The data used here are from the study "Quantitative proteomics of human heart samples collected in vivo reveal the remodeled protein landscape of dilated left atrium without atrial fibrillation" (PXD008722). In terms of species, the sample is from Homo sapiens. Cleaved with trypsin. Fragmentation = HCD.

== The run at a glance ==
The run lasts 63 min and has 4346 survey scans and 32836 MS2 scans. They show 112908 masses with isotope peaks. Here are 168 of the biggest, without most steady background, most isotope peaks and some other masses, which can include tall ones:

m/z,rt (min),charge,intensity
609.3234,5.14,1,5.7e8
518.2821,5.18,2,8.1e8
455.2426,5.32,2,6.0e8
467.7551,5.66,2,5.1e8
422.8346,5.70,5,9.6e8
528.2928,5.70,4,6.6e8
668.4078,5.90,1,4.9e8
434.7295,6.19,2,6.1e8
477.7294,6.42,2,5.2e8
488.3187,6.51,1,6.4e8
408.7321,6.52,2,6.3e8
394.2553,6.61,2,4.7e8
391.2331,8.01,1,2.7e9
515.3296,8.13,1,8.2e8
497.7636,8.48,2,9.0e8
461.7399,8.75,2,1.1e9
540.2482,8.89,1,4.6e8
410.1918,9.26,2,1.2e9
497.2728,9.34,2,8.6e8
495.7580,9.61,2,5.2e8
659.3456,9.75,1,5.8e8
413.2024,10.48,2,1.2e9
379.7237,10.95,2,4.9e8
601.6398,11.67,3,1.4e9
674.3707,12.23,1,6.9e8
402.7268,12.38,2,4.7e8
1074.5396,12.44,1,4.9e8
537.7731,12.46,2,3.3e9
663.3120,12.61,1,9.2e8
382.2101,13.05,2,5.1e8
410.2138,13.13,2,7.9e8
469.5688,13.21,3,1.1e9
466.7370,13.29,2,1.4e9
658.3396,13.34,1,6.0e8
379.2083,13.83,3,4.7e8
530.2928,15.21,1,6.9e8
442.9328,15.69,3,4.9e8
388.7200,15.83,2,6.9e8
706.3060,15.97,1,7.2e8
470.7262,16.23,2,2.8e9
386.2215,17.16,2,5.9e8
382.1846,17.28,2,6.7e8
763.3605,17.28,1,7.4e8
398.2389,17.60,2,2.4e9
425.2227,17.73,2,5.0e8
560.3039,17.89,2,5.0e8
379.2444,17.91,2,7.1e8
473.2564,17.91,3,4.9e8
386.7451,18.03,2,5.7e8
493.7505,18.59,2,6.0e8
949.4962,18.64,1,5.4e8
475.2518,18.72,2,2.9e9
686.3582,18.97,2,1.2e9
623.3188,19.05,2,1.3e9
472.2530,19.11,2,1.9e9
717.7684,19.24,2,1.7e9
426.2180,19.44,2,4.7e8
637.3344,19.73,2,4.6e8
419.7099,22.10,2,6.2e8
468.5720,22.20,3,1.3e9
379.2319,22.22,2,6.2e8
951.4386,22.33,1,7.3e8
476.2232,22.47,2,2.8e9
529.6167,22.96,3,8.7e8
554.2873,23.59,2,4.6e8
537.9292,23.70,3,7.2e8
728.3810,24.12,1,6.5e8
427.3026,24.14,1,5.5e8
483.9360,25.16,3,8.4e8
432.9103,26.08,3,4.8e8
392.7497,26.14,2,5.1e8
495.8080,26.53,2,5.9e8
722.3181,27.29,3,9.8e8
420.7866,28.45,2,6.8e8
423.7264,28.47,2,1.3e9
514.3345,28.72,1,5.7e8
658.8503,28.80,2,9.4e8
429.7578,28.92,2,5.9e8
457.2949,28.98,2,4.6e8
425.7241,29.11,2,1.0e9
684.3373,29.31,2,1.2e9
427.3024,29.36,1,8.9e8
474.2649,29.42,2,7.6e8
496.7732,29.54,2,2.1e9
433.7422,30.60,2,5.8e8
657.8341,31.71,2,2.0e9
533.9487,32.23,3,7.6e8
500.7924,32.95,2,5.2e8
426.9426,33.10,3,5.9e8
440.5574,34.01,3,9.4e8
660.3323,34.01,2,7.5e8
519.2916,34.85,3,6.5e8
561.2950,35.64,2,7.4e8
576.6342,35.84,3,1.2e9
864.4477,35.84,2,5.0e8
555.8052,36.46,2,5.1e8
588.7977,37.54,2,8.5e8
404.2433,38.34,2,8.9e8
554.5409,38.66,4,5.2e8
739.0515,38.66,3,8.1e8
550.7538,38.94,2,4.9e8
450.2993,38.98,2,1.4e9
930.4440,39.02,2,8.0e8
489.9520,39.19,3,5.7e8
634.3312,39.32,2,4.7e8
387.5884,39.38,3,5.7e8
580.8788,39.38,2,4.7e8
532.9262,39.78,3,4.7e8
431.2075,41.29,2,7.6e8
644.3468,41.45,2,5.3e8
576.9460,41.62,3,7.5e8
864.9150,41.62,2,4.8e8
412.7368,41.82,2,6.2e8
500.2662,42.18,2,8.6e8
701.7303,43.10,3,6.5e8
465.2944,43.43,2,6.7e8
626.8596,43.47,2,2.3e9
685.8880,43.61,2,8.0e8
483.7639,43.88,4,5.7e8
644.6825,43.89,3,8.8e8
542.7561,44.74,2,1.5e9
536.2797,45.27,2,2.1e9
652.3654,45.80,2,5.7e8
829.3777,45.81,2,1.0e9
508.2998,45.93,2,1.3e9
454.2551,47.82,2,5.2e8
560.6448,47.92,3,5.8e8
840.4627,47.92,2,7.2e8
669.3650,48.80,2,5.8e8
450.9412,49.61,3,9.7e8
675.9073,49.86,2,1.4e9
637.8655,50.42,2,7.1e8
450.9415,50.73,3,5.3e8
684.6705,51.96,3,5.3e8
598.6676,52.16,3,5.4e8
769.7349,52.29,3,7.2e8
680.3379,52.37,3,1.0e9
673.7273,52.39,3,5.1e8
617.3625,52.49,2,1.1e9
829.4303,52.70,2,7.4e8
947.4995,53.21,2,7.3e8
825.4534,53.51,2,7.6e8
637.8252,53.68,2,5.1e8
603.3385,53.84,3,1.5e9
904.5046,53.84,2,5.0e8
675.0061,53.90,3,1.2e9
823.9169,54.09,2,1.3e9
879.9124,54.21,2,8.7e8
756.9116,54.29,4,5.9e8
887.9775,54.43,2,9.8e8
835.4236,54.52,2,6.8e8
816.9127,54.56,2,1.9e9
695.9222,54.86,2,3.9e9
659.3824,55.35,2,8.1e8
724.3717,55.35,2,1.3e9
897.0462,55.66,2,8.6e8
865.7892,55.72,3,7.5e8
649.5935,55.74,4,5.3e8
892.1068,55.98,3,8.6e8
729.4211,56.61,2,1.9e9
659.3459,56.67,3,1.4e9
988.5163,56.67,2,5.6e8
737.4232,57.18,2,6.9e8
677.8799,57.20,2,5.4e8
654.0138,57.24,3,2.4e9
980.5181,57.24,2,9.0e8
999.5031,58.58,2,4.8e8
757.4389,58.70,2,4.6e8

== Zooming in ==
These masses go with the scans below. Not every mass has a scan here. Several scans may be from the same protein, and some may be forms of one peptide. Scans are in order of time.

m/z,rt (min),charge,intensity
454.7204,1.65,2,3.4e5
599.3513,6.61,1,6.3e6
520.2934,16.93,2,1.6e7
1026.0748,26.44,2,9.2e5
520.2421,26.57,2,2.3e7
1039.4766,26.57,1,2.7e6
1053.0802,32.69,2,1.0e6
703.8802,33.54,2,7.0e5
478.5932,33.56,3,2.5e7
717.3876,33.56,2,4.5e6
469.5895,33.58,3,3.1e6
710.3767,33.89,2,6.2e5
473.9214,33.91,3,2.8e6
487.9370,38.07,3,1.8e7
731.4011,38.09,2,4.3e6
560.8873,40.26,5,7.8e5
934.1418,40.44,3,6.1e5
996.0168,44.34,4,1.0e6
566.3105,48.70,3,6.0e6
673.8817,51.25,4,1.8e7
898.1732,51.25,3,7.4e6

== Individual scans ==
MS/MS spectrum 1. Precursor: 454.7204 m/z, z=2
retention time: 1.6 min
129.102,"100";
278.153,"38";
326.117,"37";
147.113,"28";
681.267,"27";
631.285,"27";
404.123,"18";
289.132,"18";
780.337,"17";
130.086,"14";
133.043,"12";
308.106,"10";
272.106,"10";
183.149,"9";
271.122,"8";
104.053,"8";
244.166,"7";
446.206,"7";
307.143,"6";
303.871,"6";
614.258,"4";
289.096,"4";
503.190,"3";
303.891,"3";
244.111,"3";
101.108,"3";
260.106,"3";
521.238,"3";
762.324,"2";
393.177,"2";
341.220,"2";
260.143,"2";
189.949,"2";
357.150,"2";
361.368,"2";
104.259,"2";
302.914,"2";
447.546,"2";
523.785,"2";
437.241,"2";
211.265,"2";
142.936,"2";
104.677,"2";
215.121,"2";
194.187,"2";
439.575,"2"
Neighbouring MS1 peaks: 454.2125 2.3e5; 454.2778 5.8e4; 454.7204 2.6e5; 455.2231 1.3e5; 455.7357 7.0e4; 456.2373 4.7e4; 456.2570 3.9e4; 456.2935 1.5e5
Peaks accounted for: a1 (101.108) | imm. M (104.053) | y1-H2O (129.102) | y1-NH3 (130.086) | imm. C(cam) (133.043) | y1 (147.113) | y2-H2O (260.143) | y2 (278.153) | b5-H2O++ (307.143) | y3 (393.177) | internal C[+57.0215]QD (404.123) | p-NH3++ (446.206) | internal VC[+57.0215]QD (503.190) | y4 (521.238) | b5-NH3 (614.258) | b5 (631.285) | y5 (681.267) | b6 (762.324) | y6 (780.337)
Interpretation: KVC[+57.0215]QDMK
ID confidence: 0.99

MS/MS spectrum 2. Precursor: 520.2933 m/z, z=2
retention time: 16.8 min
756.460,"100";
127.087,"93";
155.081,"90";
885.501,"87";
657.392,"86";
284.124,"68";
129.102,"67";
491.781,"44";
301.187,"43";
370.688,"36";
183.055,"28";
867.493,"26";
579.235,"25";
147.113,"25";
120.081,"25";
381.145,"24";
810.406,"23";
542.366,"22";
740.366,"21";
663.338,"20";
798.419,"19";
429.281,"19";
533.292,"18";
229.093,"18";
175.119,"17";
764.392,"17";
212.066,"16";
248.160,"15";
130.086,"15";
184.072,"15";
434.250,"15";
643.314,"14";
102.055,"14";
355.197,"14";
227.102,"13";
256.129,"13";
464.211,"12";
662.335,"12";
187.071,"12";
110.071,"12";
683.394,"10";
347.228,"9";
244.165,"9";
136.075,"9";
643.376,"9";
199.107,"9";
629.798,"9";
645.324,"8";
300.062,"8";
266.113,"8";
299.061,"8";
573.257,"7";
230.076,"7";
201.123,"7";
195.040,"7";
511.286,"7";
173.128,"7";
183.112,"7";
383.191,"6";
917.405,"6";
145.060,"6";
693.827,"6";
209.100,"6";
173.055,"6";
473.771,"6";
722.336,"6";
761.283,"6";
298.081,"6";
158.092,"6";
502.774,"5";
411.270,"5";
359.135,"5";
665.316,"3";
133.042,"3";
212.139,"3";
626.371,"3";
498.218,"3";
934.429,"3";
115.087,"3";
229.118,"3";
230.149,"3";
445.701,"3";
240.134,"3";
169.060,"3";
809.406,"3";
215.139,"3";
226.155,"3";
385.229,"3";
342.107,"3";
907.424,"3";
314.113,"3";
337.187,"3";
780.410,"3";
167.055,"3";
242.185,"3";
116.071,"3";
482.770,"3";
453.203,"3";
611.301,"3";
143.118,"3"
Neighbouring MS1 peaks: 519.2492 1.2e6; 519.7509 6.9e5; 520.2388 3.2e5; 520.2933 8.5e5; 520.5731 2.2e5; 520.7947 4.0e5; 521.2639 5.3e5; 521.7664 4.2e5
Peaks accounted for: imm. E (102.055) | a2 (127.087) | y1-H2O (129.102) | y1-NH3 (130.086) | y1 (147.113) | b2 (155.081) | internal PE-CO (199.107) | internal EV-CO (201.123) | y2-H2O (226.155) | internal PE (227.102) | internal EV (229.118) | internal IK (242.185) | y2 (244.165) | a3 (256.129) | b3-H2O (266.113) | b3 (284.124) | y3 (301.187) | a4 (355.197) | b4 (383.191) | y4-H2O (411.270) | y4 (429.281) | y8-H2O++ (434.250) | y9++ (491.781) | b5 (498.218) | p-H2O++ (511.286) | y5 (542.366) | b6 (611.301) | y6 (657.392) | y7 (756.460) | y8-H2O (867.493) | y8 (885.501)
Interpretation: GPEVDIKGPK
ID confidence: 0.50
Alternatives: GPEVDLKGPK (prob. 0.50)
Mass alone cannot separate the I and L versions.

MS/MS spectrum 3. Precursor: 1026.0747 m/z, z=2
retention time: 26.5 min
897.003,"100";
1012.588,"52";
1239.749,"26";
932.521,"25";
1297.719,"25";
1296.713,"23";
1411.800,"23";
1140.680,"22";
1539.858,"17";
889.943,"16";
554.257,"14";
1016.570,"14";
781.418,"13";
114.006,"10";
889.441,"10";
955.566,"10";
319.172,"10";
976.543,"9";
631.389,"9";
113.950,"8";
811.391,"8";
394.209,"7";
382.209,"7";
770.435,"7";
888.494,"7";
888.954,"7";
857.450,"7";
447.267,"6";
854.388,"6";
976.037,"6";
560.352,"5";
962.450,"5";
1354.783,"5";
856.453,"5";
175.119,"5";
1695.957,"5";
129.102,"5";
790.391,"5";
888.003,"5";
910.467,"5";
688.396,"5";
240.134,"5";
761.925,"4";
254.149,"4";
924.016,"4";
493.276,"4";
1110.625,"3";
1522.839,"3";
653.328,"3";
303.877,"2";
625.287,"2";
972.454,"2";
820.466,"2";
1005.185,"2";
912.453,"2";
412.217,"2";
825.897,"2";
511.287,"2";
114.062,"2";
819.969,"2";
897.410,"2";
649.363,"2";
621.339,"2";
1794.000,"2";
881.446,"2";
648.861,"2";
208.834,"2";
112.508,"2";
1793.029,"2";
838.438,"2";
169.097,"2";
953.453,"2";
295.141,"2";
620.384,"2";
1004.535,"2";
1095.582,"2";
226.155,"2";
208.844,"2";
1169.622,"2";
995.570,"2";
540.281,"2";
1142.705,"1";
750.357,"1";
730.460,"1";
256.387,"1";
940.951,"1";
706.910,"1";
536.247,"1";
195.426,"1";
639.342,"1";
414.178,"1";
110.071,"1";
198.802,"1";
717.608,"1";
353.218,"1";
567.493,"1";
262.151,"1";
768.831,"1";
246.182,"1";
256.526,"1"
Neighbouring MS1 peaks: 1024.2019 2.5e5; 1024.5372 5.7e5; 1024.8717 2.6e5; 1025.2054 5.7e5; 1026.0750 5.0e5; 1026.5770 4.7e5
Peaks accounted for: b2-H2O (169.097) | y1 (175.119) | b3-H2O (240.134) | internal PGV (254.149) | y2 (262.151) | y3 (319.172) | internal PGVQ (382.209) | b5-H2O (394.209) | b5 (412.217) | y4 (447.267) | b6-H2O (493.276) | b6 (511.287) | internal PGVQGD (554.257) | y5 (560.352) | y12++ (620.384) | b7-H2O (621.339) | y6 (631.389) | b7 (639.342) | y7 (730.460) | y15-NH3++ (761.925) | y15++ (770.435) | b9 (811.391) | y16++ (819.969) | y16++ isotope (820.466) | y18-H2O++ (888.003) | y18-NH3++ (888.494) | y18++ (897.003) | b10 (910.467) | y19-NH3++ (924.016) | y19++ (932.521) | y9 (955.566) | y20++ (976.037) | y20++ isotope (976.543) | y10-NH3 (995.570) | y10 (1012.588) | p-H2O++ (1016.570) | b12 (1095.582) | y11 (1140.680) | y12 (1239.749) | y13 (1354.783) | y14 (1411.800) | y15-NH3 (1522.839) | y15 (1539.858) | y17 (1695.957)
Interpretation: VSAPGVQGDVKGPQVALKGSR isolated at M+1
ID confidence: 0.99

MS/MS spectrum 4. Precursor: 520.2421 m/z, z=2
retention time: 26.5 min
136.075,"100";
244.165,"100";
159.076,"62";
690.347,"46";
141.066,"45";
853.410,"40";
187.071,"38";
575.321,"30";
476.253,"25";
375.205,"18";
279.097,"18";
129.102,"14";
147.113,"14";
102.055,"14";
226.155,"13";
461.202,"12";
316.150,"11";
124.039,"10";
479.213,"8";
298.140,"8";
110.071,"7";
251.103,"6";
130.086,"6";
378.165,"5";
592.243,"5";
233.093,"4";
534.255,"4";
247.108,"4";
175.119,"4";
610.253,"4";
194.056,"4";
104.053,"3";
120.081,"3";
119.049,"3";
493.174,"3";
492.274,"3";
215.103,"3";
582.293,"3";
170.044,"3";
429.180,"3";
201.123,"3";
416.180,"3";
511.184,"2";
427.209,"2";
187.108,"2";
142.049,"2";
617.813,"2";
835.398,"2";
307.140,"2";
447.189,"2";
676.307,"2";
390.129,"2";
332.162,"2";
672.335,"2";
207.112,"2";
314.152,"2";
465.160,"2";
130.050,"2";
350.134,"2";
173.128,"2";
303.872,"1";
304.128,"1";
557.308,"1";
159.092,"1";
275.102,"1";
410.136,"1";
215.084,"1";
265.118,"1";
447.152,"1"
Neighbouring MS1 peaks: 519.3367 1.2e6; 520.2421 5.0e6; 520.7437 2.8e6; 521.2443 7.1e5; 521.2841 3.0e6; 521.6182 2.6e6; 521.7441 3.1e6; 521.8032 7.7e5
Peaks accounted for: imm. E (102.055) | imm. M (104.053) | y1-H2O (129.102) | y1-NH3 (130.086) | imm. Y (136.075) | y1 (147.113) | a2 (159.076) | internal VT-CO (173.128) | b2 (187.071) | internal DV-CO (187.108) | internal VT (201.123) | internal DV (215.103) | y2-H2O (226.155) | y2 (244.165) | internal YD-CO (251.103) | internal YD (279.097) | internal DVT-H2O (298.140) | internal VTM-H2O (314.152) | internal DVT (316.150) | internal VTM (332.162) | b3 (350.134) | y3 (375.205) | internal YDV (378.165) | y7++ (427.209) | b4-H2O (447.152) | internal DVTM (447.189) | b4 (465.160) | y4 (476.253) | internal YDVT (479.213) | y5-H2O (557.308) | y5 (575.321) | y6-H2O (672.335) | y6 (690.347) | y7-H2O (835.398) | y7 (853.410)
Interpretation: GEYDVTMPK
ID confidence: 0.99

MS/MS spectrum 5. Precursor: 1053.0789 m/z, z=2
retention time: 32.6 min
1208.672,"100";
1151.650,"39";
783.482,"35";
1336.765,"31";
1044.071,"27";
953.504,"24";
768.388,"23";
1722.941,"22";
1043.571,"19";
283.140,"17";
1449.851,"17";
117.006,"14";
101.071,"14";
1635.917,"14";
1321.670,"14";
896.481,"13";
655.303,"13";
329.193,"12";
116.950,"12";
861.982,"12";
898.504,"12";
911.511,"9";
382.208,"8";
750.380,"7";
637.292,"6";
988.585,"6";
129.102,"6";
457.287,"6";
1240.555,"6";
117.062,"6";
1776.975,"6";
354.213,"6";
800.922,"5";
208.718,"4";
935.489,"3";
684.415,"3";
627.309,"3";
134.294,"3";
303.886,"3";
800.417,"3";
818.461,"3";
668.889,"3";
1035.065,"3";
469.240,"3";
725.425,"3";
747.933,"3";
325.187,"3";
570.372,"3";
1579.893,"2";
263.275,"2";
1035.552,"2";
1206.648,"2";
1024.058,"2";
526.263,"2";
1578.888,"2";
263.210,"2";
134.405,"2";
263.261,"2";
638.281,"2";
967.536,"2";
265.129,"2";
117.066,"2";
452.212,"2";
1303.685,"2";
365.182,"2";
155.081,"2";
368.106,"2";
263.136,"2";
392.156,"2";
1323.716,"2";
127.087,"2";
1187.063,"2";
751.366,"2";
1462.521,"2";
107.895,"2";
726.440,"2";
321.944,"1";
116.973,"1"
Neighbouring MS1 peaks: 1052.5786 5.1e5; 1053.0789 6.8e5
Peaks accounted for: imm. Q (101.071) | a2 (127.087) | b2 (155.081) | b3-H2O (265.129) | b3 (283.140) | internal PQV (325.187) | y3 (329.193) | a4 (354.213) | b4-NH3 (365.182) | b4 (382.208) | b5-NH3 (452.212) | y4 (457.287) | b5 (469.240) | b6 (526.263) | y5 (570.372) | a7 (627.309) | b7-H2O (637.292) | b7-NH3 (638.281) | b7 (655.303) | y13++ (668.889) | y6 (684.415) | y14++ (725.425) | b8-H2O (750.380) | b8-NH3 (751.366) | b8 (768.388) | y7 (783.482) | y16++ (818.461) | y17++ (861.982) | b9 (896.481) | y8 (898.504) | y18++ (911.511) | b10-H2O (935.489) | b10 (953.504) | y20++ (1024.058) | p-H2O++ (1043.571) | p-NH3++ (1044.071) | y11 (1151.650) | b13 (1206.648) | y12 (1208.672) | b14 (1321.670) | y13 (1336.765) | y14 (1449.851) | y15 (1578.888) | y15 isotope (1579.893) | y16 (1635.917) | y17 (1722.941)
Interpretation: GPQVSGELKGPGVDVNLKGPR isolated at M+1
ID confidence: 0.99

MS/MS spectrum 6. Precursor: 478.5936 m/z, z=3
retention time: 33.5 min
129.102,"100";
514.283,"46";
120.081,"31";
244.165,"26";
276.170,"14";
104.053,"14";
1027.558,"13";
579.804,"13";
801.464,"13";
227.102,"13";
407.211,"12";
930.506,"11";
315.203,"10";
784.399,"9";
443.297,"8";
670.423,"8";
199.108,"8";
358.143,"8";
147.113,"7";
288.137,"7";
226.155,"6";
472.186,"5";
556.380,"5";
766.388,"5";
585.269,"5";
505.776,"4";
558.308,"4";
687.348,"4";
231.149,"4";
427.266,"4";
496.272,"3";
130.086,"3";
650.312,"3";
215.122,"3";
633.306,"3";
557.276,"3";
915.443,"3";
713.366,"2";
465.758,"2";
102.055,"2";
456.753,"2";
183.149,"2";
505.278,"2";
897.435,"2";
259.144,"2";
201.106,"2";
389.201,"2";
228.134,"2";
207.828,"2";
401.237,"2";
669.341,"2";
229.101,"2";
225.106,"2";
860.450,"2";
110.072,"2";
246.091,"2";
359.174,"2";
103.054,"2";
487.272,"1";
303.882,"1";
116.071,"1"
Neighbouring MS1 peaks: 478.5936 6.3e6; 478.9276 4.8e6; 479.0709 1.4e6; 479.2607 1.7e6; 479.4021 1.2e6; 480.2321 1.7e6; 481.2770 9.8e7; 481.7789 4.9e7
Peaks accounted for: imm. E (102.055) | imm. M (104.053) | imm. F (120.081) | y1-H2O (129.102) | y1-NH3 (130.086) | y1 (147.113) | internal PE-CO (199.108) | internal MP-CO (201.106) | y2-H2O (226.155) | internal PE (227.102) | internal NI (228.134) | internal MP (229.101) | y2 (244.165) | internal MN (246.091) | b2-NH3 (259.144) | b2 (276.170) | y3 (315.203) | internal MPE (358.143) | internal MNI (359.174) | b3-H2O (389.201) | y7++ (401.237) | b3 (407.211) | internal NIKA (427.266) | y4 (443.297) | y8-H2O++ (456.753) | y8++ (465.758) | internal PEMN (472.186) | internal MNIK (487.272) | y9-H2O++ (505.278) | y9++ (514.283) | y5 (556.380) | y10++ (579.804) | internal PEMNI (585.269) | b5 (633.306) | y6 (670.423) | internal PEMNIK (713.366) | y7 (801.464) | y8 (930.506) | y9 (1027.558)
Interpretation: FKMPEMNIKAPK
ID confidence: 0.99

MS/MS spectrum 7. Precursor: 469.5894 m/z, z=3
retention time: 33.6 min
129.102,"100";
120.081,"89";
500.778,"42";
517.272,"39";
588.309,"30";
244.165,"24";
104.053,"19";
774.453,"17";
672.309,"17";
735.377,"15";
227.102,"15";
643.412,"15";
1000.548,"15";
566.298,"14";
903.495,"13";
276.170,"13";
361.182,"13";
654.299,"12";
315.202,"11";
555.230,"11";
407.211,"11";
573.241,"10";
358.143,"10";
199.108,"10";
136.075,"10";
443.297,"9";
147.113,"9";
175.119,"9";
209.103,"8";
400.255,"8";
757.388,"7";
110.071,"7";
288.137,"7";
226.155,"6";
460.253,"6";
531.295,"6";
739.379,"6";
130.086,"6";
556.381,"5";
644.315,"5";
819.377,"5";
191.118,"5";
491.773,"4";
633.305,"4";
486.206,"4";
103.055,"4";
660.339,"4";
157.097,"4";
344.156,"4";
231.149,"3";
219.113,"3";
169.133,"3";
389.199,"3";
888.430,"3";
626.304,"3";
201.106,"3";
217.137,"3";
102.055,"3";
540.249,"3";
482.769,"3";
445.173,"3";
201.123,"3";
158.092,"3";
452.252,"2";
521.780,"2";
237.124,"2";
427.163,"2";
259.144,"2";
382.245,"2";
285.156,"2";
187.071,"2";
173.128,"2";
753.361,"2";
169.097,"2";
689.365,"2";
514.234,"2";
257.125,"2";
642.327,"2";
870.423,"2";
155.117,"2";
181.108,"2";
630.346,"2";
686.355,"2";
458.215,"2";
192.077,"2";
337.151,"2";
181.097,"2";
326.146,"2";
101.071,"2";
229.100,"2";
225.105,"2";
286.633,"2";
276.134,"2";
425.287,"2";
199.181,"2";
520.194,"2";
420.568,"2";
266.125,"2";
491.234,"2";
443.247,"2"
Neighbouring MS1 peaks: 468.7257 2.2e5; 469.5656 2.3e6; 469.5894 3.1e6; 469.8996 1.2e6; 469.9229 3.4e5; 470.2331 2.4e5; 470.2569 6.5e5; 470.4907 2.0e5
Peaks accounted for: imm. E (102.055) | imm. M (104.053) | imm. F (120.081) | y1-H2O (129.102) | y1-NH3 (130.086) | y1 (147.113) | internal AP (169.097) | internal SI-CO (173.128) | internal PE-CO (199.108) | internal MP-CO (201.106) | internal SI (201.123) | y2-H2O (226.155) | internal PE (227.102) | internal MP (229.100) | y2 (244.165) | b2-NH3 (259.144) | b2 (276.170) | y3 (315.202) | internal MPE (358.143) | b3-H2O (389.199) | internal SIKA (400.255) | b3 (407.211) | y11+++ (420.568) | y4-H2O (425.287) | y8-H2O++ (443.247) | y4 (443.297) | internal PEMS (445.173) | y8++ (452.252) | y9-H2O++ (491.773) | y9++ (500.778) | y5 (556.381) | y10++ (566.298) | y11++ (630.346) | b5 (633.305) | y6 (643.412) | internal PEMSIK (686.355) | y7 (774.453) | y8 (903.495) | y9 (1000.548)
Interpretation: FKMPEMSIKAPK
ID confidence: 0.99

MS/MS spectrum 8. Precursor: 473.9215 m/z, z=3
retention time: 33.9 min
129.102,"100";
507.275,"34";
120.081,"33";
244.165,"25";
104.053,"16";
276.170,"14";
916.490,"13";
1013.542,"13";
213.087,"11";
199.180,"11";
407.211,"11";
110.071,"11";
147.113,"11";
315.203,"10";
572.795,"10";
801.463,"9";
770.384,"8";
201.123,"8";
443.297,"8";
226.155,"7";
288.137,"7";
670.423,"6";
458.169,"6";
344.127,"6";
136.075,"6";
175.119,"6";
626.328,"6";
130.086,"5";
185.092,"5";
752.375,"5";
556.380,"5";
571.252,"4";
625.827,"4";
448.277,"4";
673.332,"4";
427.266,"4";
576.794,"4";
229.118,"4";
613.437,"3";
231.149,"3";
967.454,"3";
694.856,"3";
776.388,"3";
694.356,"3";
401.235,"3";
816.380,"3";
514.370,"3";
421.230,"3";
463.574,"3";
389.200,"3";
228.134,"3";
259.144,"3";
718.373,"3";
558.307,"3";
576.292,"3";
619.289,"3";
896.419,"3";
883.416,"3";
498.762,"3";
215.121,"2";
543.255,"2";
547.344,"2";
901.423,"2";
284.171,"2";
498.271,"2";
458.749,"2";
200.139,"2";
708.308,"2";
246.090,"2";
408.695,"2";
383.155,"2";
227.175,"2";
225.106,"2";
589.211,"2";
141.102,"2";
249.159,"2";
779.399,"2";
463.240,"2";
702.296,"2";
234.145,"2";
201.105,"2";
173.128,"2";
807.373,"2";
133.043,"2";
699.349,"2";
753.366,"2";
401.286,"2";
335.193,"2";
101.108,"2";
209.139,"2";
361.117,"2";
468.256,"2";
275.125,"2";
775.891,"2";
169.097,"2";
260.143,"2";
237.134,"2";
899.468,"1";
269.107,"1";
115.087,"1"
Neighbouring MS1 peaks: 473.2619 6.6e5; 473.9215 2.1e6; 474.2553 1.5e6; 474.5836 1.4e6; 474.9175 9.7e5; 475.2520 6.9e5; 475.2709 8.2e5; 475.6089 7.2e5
Peaks accounted for: imm. K (101.108) | imm. M (104.053) | imm. F (120.081) | y1-H2O (129.102) | y1-NH3 (130.086) | internal AP-CO (141.102) | y1 (147.113) | internal AP (169.097) | internal PD-CO (185.092) | internal KA (200.139) | internal PD (213.087) | y2-H2O (226.155) | internal NI (228.134) | y2 (244.165) | internal MN (246.090) | b2-NH3 (259.144) | internal KM (260.143) | b2 (276.170) | y3 (315.203) | internal MPD (344.127) | internal DMN (361.117) | b3-H2O (389.200) | y7++ (401.235) | b3 (407.211) | internal NIKA (427.266) | y4 (443.297) | internal PDMN (458.169) | y8++ (458.749) | y9-H2O++ (498.271) | y9-NH3++ (498.762) | y9++ (507.275) | y5 (556.380) | internal PDMNI (571.252) | y10++ (572.795) | b5 (619.289) | y6 (670.423) | internal PDMNIK (699.349) | y7 (801.463) | y8-NH3 (899.468) | y8 (916.490) | y9 (1013.542)
Interpretation: FKMPDMNIKAPK
ID confidence: 0.99

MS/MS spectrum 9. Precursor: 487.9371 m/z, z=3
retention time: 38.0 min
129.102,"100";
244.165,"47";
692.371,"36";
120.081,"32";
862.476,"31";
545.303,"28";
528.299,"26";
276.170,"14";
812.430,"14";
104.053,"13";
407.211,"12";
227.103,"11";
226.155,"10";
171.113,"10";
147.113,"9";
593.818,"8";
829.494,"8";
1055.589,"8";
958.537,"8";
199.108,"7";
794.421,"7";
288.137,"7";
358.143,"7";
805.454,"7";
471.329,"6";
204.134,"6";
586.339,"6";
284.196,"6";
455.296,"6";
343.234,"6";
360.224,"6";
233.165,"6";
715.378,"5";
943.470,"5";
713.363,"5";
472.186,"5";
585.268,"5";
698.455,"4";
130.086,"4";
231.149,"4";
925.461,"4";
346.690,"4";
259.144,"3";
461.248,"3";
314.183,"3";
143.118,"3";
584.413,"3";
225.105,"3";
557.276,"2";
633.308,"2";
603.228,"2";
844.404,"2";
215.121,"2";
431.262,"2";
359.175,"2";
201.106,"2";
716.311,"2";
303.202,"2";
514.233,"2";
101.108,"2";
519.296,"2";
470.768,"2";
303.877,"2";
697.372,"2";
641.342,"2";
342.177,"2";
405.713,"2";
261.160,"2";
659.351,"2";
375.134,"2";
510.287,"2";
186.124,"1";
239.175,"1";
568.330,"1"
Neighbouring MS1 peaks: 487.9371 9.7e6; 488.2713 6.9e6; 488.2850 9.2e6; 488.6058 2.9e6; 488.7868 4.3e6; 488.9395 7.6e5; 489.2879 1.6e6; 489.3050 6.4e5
Peaks accounted for: imm. K (101.108) | imm. M (104.053) | imm. F (120.081) | y1-H2O (129.102) | y1-NH3 (130.086) | y1 (147.113) | y2-H2O (226.155) | y2 (244.165) | b2-NH3 (259.144) | b2 (276.170) | y5-NH3++ (284.196) | y3 (343.234) | internal MPE (358.143) | internal MNI (359.175) | internal EMN (375.134) | b3 (407.211) | internal NIKV (455.296) | y8-H2O++ (470.768) | y4 (471.329) | internal PEMN (472.186) | y9-H2O++ (519.296) | y9++ (528.299) | y5 (584.413) | internal PEMNI (585.268) | y10++ (593.818) | b5 (633.308) | y6 (698.455) | internal PEMNIK (713.363) | y7 (829.494) | y8 (958.537) | y9 (1055.589)
Interpretation: FKMPEMNIKVPK
ID confidence: 0.99

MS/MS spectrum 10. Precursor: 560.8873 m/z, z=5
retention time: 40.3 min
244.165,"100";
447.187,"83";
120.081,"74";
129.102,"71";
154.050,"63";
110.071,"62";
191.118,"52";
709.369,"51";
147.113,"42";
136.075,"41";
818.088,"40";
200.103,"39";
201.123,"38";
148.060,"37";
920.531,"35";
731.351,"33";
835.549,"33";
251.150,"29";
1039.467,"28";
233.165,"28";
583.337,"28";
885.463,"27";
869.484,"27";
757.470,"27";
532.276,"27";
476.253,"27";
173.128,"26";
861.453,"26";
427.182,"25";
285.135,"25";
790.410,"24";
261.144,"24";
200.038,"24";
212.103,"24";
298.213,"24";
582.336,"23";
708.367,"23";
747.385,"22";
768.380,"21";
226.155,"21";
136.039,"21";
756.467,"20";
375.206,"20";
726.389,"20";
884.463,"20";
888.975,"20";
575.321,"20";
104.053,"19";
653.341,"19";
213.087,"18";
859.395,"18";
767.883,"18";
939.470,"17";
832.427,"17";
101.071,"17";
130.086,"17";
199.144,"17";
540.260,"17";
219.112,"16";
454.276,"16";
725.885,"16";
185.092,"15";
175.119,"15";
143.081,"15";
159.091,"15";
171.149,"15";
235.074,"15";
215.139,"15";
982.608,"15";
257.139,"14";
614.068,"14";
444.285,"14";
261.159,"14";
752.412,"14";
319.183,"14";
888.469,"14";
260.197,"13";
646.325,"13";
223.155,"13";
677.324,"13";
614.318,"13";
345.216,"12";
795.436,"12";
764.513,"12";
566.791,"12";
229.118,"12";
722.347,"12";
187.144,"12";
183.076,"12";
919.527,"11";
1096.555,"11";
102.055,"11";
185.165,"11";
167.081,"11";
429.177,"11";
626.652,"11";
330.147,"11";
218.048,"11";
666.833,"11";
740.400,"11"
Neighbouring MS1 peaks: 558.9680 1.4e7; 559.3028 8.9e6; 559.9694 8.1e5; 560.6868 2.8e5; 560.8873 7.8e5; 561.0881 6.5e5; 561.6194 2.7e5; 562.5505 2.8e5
Peaks accounted for: imm. E (102.055) | imm. M (104.053) | imm. H (110.071) | y1-H2O (129.102) | y1-NH3 (130.086) | imm. Y (136.075) | y1 (147.113) | a2 (173.128) | b2 (201.123) | y2-H2O (226.155) | y2 (244.165) | b3-H2O (330.147) | y3 (375.206) | internal PDVD (427.182) | internal DVTM (447.187) | y4 (476.253) | y5 (575.321) | internal PDVDLH (677.324) | y14++ (767.883) | y14++ isotope (768.380) | y22+++ (818.088) | y16++ (888.469) | y16++ isotope (888.975) | y9 (1039.467)
Interpretation: ISM[+15.9949]PDVDLHLKGPNVKGEYDVTMPK isolated at M+1
ID confidence: 0.90

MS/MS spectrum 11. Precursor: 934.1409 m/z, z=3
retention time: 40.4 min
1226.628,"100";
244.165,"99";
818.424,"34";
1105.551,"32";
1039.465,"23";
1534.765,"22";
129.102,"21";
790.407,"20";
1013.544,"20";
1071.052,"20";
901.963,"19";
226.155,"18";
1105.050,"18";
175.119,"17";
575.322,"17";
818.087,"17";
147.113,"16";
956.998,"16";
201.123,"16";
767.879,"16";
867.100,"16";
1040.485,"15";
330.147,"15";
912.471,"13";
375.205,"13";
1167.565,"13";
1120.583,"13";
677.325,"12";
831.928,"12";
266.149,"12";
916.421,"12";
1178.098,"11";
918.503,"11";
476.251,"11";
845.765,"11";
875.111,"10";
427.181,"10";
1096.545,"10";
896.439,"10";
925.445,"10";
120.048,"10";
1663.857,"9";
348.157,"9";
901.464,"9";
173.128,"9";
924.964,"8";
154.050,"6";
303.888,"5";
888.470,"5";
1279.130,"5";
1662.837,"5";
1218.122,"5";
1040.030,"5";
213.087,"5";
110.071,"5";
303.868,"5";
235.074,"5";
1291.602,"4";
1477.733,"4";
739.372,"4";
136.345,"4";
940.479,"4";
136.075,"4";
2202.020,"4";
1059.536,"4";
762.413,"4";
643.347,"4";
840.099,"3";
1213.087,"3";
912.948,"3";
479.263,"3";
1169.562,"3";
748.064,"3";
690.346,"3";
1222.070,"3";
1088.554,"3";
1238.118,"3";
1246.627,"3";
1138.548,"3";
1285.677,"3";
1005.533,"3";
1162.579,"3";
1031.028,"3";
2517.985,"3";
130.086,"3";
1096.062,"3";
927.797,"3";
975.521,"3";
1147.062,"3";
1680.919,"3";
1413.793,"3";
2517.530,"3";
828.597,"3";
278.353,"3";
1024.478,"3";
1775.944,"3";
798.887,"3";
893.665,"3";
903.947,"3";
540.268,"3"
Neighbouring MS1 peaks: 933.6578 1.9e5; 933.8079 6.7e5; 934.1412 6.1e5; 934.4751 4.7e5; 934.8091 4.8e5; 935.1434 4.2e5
Peaks accounted for: imm. H (110.071) | y1-H2O (129.102) | y1-NH3 (130.086) | imm. Y (136.075) | y1 (147.113) | a2 (173.128) | b2 (201.123) | internal PD (213.087) | y2-H2O (226.155) | internal SM[+15.9949] (235.074) | y2 (244.165) | b3-H2O (330.147) | b3 (348.157) | y3 (375.205) | internal PDVD (427.181) | y4 (476.251) | internal DLHL (479.263) | internal PDVDL (540.268) | y5 (575.322) | internal PDVDLH (677.325) | y6 (690.346) | y13++ (739.372) | y14++ (767.879) | y22+++ (818.087) | y22+++ isotope (818.424) | y15++ (831.928) | y23+++ (867.100) | y16++ (888.470) | p-CH4SO+++ (912.471) | p-H2O+++ (927.797) | y17++ (956.998) | y18++ (1013.544) | b9 (1024.478) | y9 (1039.465) | y19++ (1071.052) | y20++ (1120.583) | b21++ (1162.579) | y10 (1167.565) | y21++ (1178.098) | b22++ (1213.087) | y22-NH3++ (1218.122) | y22++ (1226.628) | y13 (1477.733) | y14 (1534.765) | y15 (1662.837) | y16 (1775.944)
Interpretation: ISM[+15.9949]PDVDLHLKGPNVKGEYDVTMPK isolated at M+1
ID confidence: 0.99

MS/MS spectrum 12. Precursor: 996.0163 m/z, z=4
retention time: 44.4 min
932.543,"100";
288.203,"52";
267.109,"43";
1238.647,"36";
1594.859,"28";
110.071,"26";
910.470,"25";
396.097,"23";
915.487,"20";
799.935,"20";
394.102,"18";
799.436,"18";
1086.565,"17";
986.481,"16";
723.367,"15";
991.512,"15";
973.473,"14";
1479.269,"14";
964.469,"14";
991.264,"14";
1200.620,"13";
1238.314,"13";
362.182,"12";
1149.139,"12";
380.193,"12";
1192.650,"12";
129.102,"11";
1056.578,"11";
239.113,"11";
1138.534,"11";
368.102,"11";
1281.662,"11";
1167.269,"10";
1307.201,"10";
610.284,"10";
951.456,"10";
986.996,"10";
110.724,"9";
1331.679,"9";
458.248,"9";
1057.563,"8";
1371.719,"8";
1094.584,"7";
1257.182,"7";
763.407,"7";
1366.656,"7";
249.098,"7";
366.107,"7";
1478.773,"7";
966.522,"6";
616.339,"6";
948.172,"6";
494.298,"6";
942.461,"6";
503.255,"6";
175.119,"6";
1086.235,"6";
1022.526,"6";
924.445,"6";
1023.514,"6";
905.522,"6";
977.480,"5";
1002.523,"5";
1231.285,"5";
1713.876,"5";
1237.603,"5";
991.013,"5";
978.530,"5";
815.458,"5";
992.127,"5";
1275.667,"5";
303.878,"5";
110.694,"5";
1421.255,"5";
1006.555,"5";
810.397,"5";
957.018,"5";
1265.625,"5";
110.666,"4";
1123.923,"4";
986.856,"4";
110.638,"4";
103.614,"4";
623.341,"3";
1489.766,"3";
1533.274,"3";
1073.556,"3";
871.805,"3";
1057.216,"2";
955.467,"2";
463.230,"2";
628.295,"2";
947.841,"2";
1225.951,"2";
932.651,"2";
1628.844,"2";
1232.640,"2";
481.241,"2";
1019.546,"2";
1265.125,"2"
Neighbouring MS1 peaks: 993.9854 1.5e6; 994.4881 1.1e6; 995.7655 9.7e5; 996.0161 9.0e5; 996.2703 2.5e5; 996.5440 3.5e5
Peaks accounted for: imm. H (110.071) | y1 (175.119) | a2 (239.113) | b2-H2O (249.098) | b2 (267.109) | y2 (288.203) | b6++ (362.182) | b3 (380.193) | y9++ (458.248) | b4-H2O (463.230) | b4 (481.241) | b9-H2O++ (503.255) | b5 (610.284) | b6 (723.367) | b7 (810.397) | y27+++ (871.805) | y9 (915.487) | b8 (924.445) | y29+++ (947.841) | y29+++ isotope (948.172) | p-H2O++++ (991.013) | p-NH3++++ (991.264) | p-NH3++++ isotope (991.512) | y10 (1002.523) | b9 (1023.514) | y22++ (1056.578) | y32+++ (1057.216) | y11 (1073.556) | y33+++ (1086.235) | y33+++ isotope (1086.565) | y34+++ (1123.923) | b10 (1138.534) | y24++ (1149.139) | y25++ (1192.650) | y36+++ (1200.620) | b37+++ (1231.285) | b11 (1237.603) | y37+++ (1238.314) | y37+++ isotope (1238.647) | y27++ (1307.201) | b12 (1366.656) | y28++ (1371.719) | y29++ (1421.255) | y30++ (1478.773) | y30++ isotope (1479.269) | y33++ (1628.844)
Interpretation: HELTEISNVDVETQSGKTVIRLPSGSGAASPTGSAVDIR isolated at M+2
ID confidence: 0.99

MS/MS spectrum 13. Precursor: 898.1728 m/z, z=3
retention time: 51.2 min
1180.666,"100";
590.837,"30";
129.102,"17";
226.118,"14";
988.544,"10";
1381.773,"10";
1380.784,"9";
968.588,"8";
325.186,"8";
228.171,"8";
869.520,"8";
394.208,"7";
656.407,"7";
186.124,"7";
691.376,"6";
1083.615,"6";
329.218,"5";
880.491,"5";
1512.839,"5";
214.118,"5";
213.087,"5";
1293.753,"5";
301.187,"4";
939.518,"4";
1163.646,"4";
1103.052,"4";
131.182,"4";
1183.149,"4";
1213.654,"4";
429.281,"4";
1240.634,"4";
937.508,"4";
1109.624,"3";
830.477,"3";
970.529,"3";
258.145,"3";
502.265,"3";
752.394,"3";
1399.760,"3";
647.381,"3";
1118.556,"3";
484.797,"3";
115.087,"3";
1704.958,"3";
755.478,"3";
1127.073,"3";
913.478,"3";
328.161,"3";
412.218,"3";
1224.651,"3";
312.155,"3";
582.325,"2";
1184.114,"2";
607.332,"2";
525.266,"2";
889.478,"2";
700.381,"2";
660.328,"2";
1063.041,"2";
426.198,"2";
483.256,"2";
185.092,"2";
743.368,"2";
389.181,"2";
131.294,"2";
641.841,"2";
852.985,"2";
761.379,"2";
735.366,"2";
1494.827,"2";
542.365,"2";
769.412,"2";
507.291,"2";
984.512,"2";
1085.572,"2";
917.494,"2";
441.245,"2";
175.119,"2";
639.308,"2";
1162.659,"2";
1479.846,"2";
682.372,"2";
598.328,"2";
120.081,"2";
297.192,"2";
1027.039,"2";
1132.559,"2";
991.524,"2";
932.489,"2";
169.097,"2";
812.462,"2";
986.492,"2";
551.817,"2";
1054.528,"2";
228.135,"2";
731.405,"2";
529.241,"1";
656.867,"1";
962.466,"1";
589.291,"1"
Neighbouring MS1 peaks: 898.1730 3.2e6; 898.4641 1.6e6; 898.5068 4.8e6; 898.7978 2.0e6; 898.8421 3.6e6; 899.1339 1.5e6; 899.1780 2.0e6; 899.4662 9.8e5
Peaks accounted for: imm. F (120.081) | y1-H2O (129.102) | internal AP (169.097) | internal PS (185.092) | internal KG (186.124) | internal PD (213.087) | internal VN (214.118) | internal PQ (226.118) | internal QV (228.135) | b2 (228.171) | internal GIS (258.145) | y3 (301.187) | internal PDV (312.155) | internal PQV (325.186) | internal NVN (328.161) | b3 (329.218) | internal PSFG (389.181) | internal PQVS (412.218) | internal PDVN (426.198) | y4 (429.281) | internal NVNL (441.245) | y9++ (484.797) | internal PSFGI (502.265) | internal PDVNV (525.266) | y5 (542.365) | y11-NH3++ (582.325) | y11++ (590.837) | b12-H2O++ (598.328) | b12++ (607.332) | internal PDVNVN (639.308) | y12++ (647.381) | y6 (656.407) | b13++ (656.867) | b14-H2O++ (691.376) | b14++ (700.381) | y7 (755.478) | b8-H2O (812.462) | b8 (830.477) | y16++ (852.985) | y8 (869.520) | y9 (968.588) | b10-H2O (970.529) | b10 (988.544) | y10 (1083.615) | y11-H2O (1162.659) | y11-NH3 (1163.646) | y11 (1180.666) | b12 (1213.654) | y24-NH3++ (1224.651) | y12 (1293.753) | y13 (1380.784) | b14 (1399.760) | y14 (1479.846) | b15-H2O (1494.827) | b15 (1512.839) | y16 (1704.958)
Interpretation: VKTPSFGISAPQVSIPDVNVNLKGPK
ID confidence: 0.99

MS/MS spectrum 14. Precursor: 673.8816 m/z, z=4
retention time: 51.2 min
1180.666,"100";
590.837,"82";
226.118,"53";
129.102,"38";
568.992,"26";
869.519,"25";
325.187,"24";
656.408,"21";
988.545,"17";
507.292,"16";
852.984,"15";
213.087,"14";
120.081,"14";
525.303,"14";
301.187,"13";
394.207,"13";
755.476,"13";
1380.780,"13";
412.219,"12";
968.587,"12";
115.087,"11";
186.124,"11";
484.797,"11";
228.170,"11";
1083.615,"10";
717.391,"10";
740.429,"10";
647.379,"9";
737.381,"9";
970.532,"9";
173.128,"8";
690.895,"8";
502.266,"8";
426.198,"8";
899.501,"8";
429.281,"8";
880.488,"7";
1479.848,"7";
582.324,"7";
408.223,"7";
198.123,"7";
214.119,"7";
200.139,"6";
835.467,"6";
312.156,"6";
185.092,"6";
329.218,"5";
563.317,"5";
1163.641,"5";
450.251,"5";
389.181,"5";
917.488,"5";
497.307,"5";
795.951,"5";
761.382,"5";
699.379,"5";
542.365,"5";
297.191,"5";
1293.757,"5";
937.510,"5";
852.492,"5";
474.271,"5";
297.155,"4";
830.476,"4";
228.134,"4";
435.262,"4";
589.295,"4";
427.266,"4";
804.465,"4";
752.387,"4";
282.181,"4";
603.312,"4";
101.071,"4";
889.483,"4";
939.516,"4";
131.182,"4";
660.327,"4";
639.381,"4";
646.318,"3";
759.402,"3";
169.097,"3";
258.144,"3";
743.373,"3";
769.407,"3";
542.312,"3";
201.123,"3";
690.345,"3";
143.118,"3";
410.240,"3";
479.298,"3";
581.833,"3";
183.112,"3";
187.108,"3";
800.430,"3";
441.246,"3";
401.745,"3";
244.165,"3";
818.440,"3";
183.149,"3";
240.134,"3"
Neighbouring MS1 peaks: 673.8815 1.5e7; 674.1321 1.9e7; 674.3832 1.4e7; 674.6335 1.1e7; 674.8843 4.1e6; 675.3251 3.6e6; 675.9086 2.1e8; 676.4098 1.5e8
Same neutral mass as scan 13, at another charge and at about the same time. The peaks in common include that scan's y10, y11, y11++, y12, y12++, y13, y14 and y16++.
Peaks accounted for: imm. Q (101.071) | imm. F (120.081) | y1-H2O (129.102) | internal AP (169.097) | internal IS-CO (173.128) | internal IS-H2O (183.112) | internal PS (185.092) | internal KG (186.124) | internal VS (187.108) | internal PQ-CO (198.123) | internal QV-CO (200.139) | internal IS (201.123) | internal PD (213.087) | internal VN (214.119) | internal PQ (226.118) | internal QV (228.134) | b2 (228.170) | internal GIS-H2O (240.134) | y2 (244.165) | internal GIS (258.144) | internal APQ (297.155) | y3 (301.187) | internal PDV (312.156) | internal PQV (325.187) | b3 (329.218) | internal PSFG (389.181) | internal PQVS (412.219) | internal PDVN (426.198) | y4 (429.281) | y8++ (435.262) | internal NVNL (441.246) | b9-H2O++ (450.251) | y9++ (484.797) | internal PSFGI (502.266) | internal PQVSI (525.303) | y10++ (542.312) | y5 (542.365) | y16+++ (568.992) | y11-H2O++ (581.833) | y11-NH3++ (582.324) | internal PSFGIS (589.295) | y11++ (590.837) | y6-NH3 (639.381) | y12++ (647.379) | y6 (656.408) | y13++ (690.895) | b7-H2O (699.379) | b7 (717.391) | y14++ (740.429) | y7 (755.476) | y15-NH3++ (795.951) | y15++ (804.465) | b8 (830.476) | y8-NH3 (852.492) | y16++ (852.984) | y8 (869.519) | b9-H2O (899.501) | y9 (968.587) | b10-H2O (970.532) | b10 (988.545) | y10 (1083.615) | y11-NH3 (1163.641) | y11 (1180.666) | y12 (1293.757) | y13 (1380.780) | y14 (1479.848)
Interpretation: VKTPSFGISAPQVSIPDVNVNLKGPK
ID confidence: 0.99

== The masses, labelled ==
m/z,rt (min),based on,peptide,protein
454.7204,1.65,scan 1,KVC[+57.0215]QDMK,PLCL2
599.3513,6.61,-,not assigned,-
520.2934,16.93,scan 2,GPEVDIKGPK (I or L uncertain),AHNAK
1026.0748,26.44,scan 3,VSAPGVQGDVKGPQVALKGSR isolated at M+1,AHNAK
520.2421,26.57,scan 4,GEYDVTMPK,AHNAK
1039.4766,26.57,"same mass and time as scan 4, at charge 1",GEYDVTMPK,AHNAK
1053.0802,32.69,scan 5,GPQVSGELKGPGVDVNLKGPR isolated at M+1,AHNAK
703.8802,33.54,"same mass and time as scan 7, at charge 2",FKMPEMSIKAPK,AHNAK
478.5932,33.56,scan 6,FKMPEMNIKAPK,AHNAK
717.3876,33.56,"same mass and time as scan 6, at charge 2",FKMPEMNIKAPK,AHNAK
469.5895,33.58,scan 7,FKMPEMSIKAPK,AHNAK
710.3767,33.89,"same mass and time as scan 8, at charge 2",FKMPDMNIKAPK,AHNAK
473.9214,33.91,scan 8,FKMPDMNIKAPK,AHNAK
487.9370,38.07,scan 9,FKMPEMNIKVPK,AHNAK
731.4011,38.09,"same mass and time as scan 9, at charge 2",FKMPEMNIKVPK,AHNAK
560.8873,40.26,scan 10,ISM[+15.9949]PDVDLHLKGPNVKGEYDVTMPK isolated at M+1,AHNAK
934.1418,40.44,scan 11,ISM[+15.9949]PDVDLHLKGPNVKGEYDVTMPK isolated at M+1,AHNAK
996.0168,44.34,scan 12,HELTEISNVDVETQSGKTVIRLPSGSGAASPTGSAVDIR isolated at M+2,AHNAK
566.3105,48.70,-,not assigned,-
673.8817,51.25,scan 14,VKTPSFGISAPQVSIPDVNVNLKGPK,AHNAK
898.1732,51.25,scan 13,VKTPSFGISAPQVSIPDVNVNLKGPK,AHNAK

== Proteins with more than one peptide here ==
- Scans 2, 3, 4, 5, 6, 7, 8, 9, 10, 11, 12, 13 and 14: 11 peptides of Neuroblast differentiation-associated protein AHNAK (AHNAK, Q09666). These scans cover residues 187-225, 520-540, 806-842, 934-945, 2610-2619, 3531-3542, 4709-4720, 5182-5207 and 5426-5446 of its 5890 residues.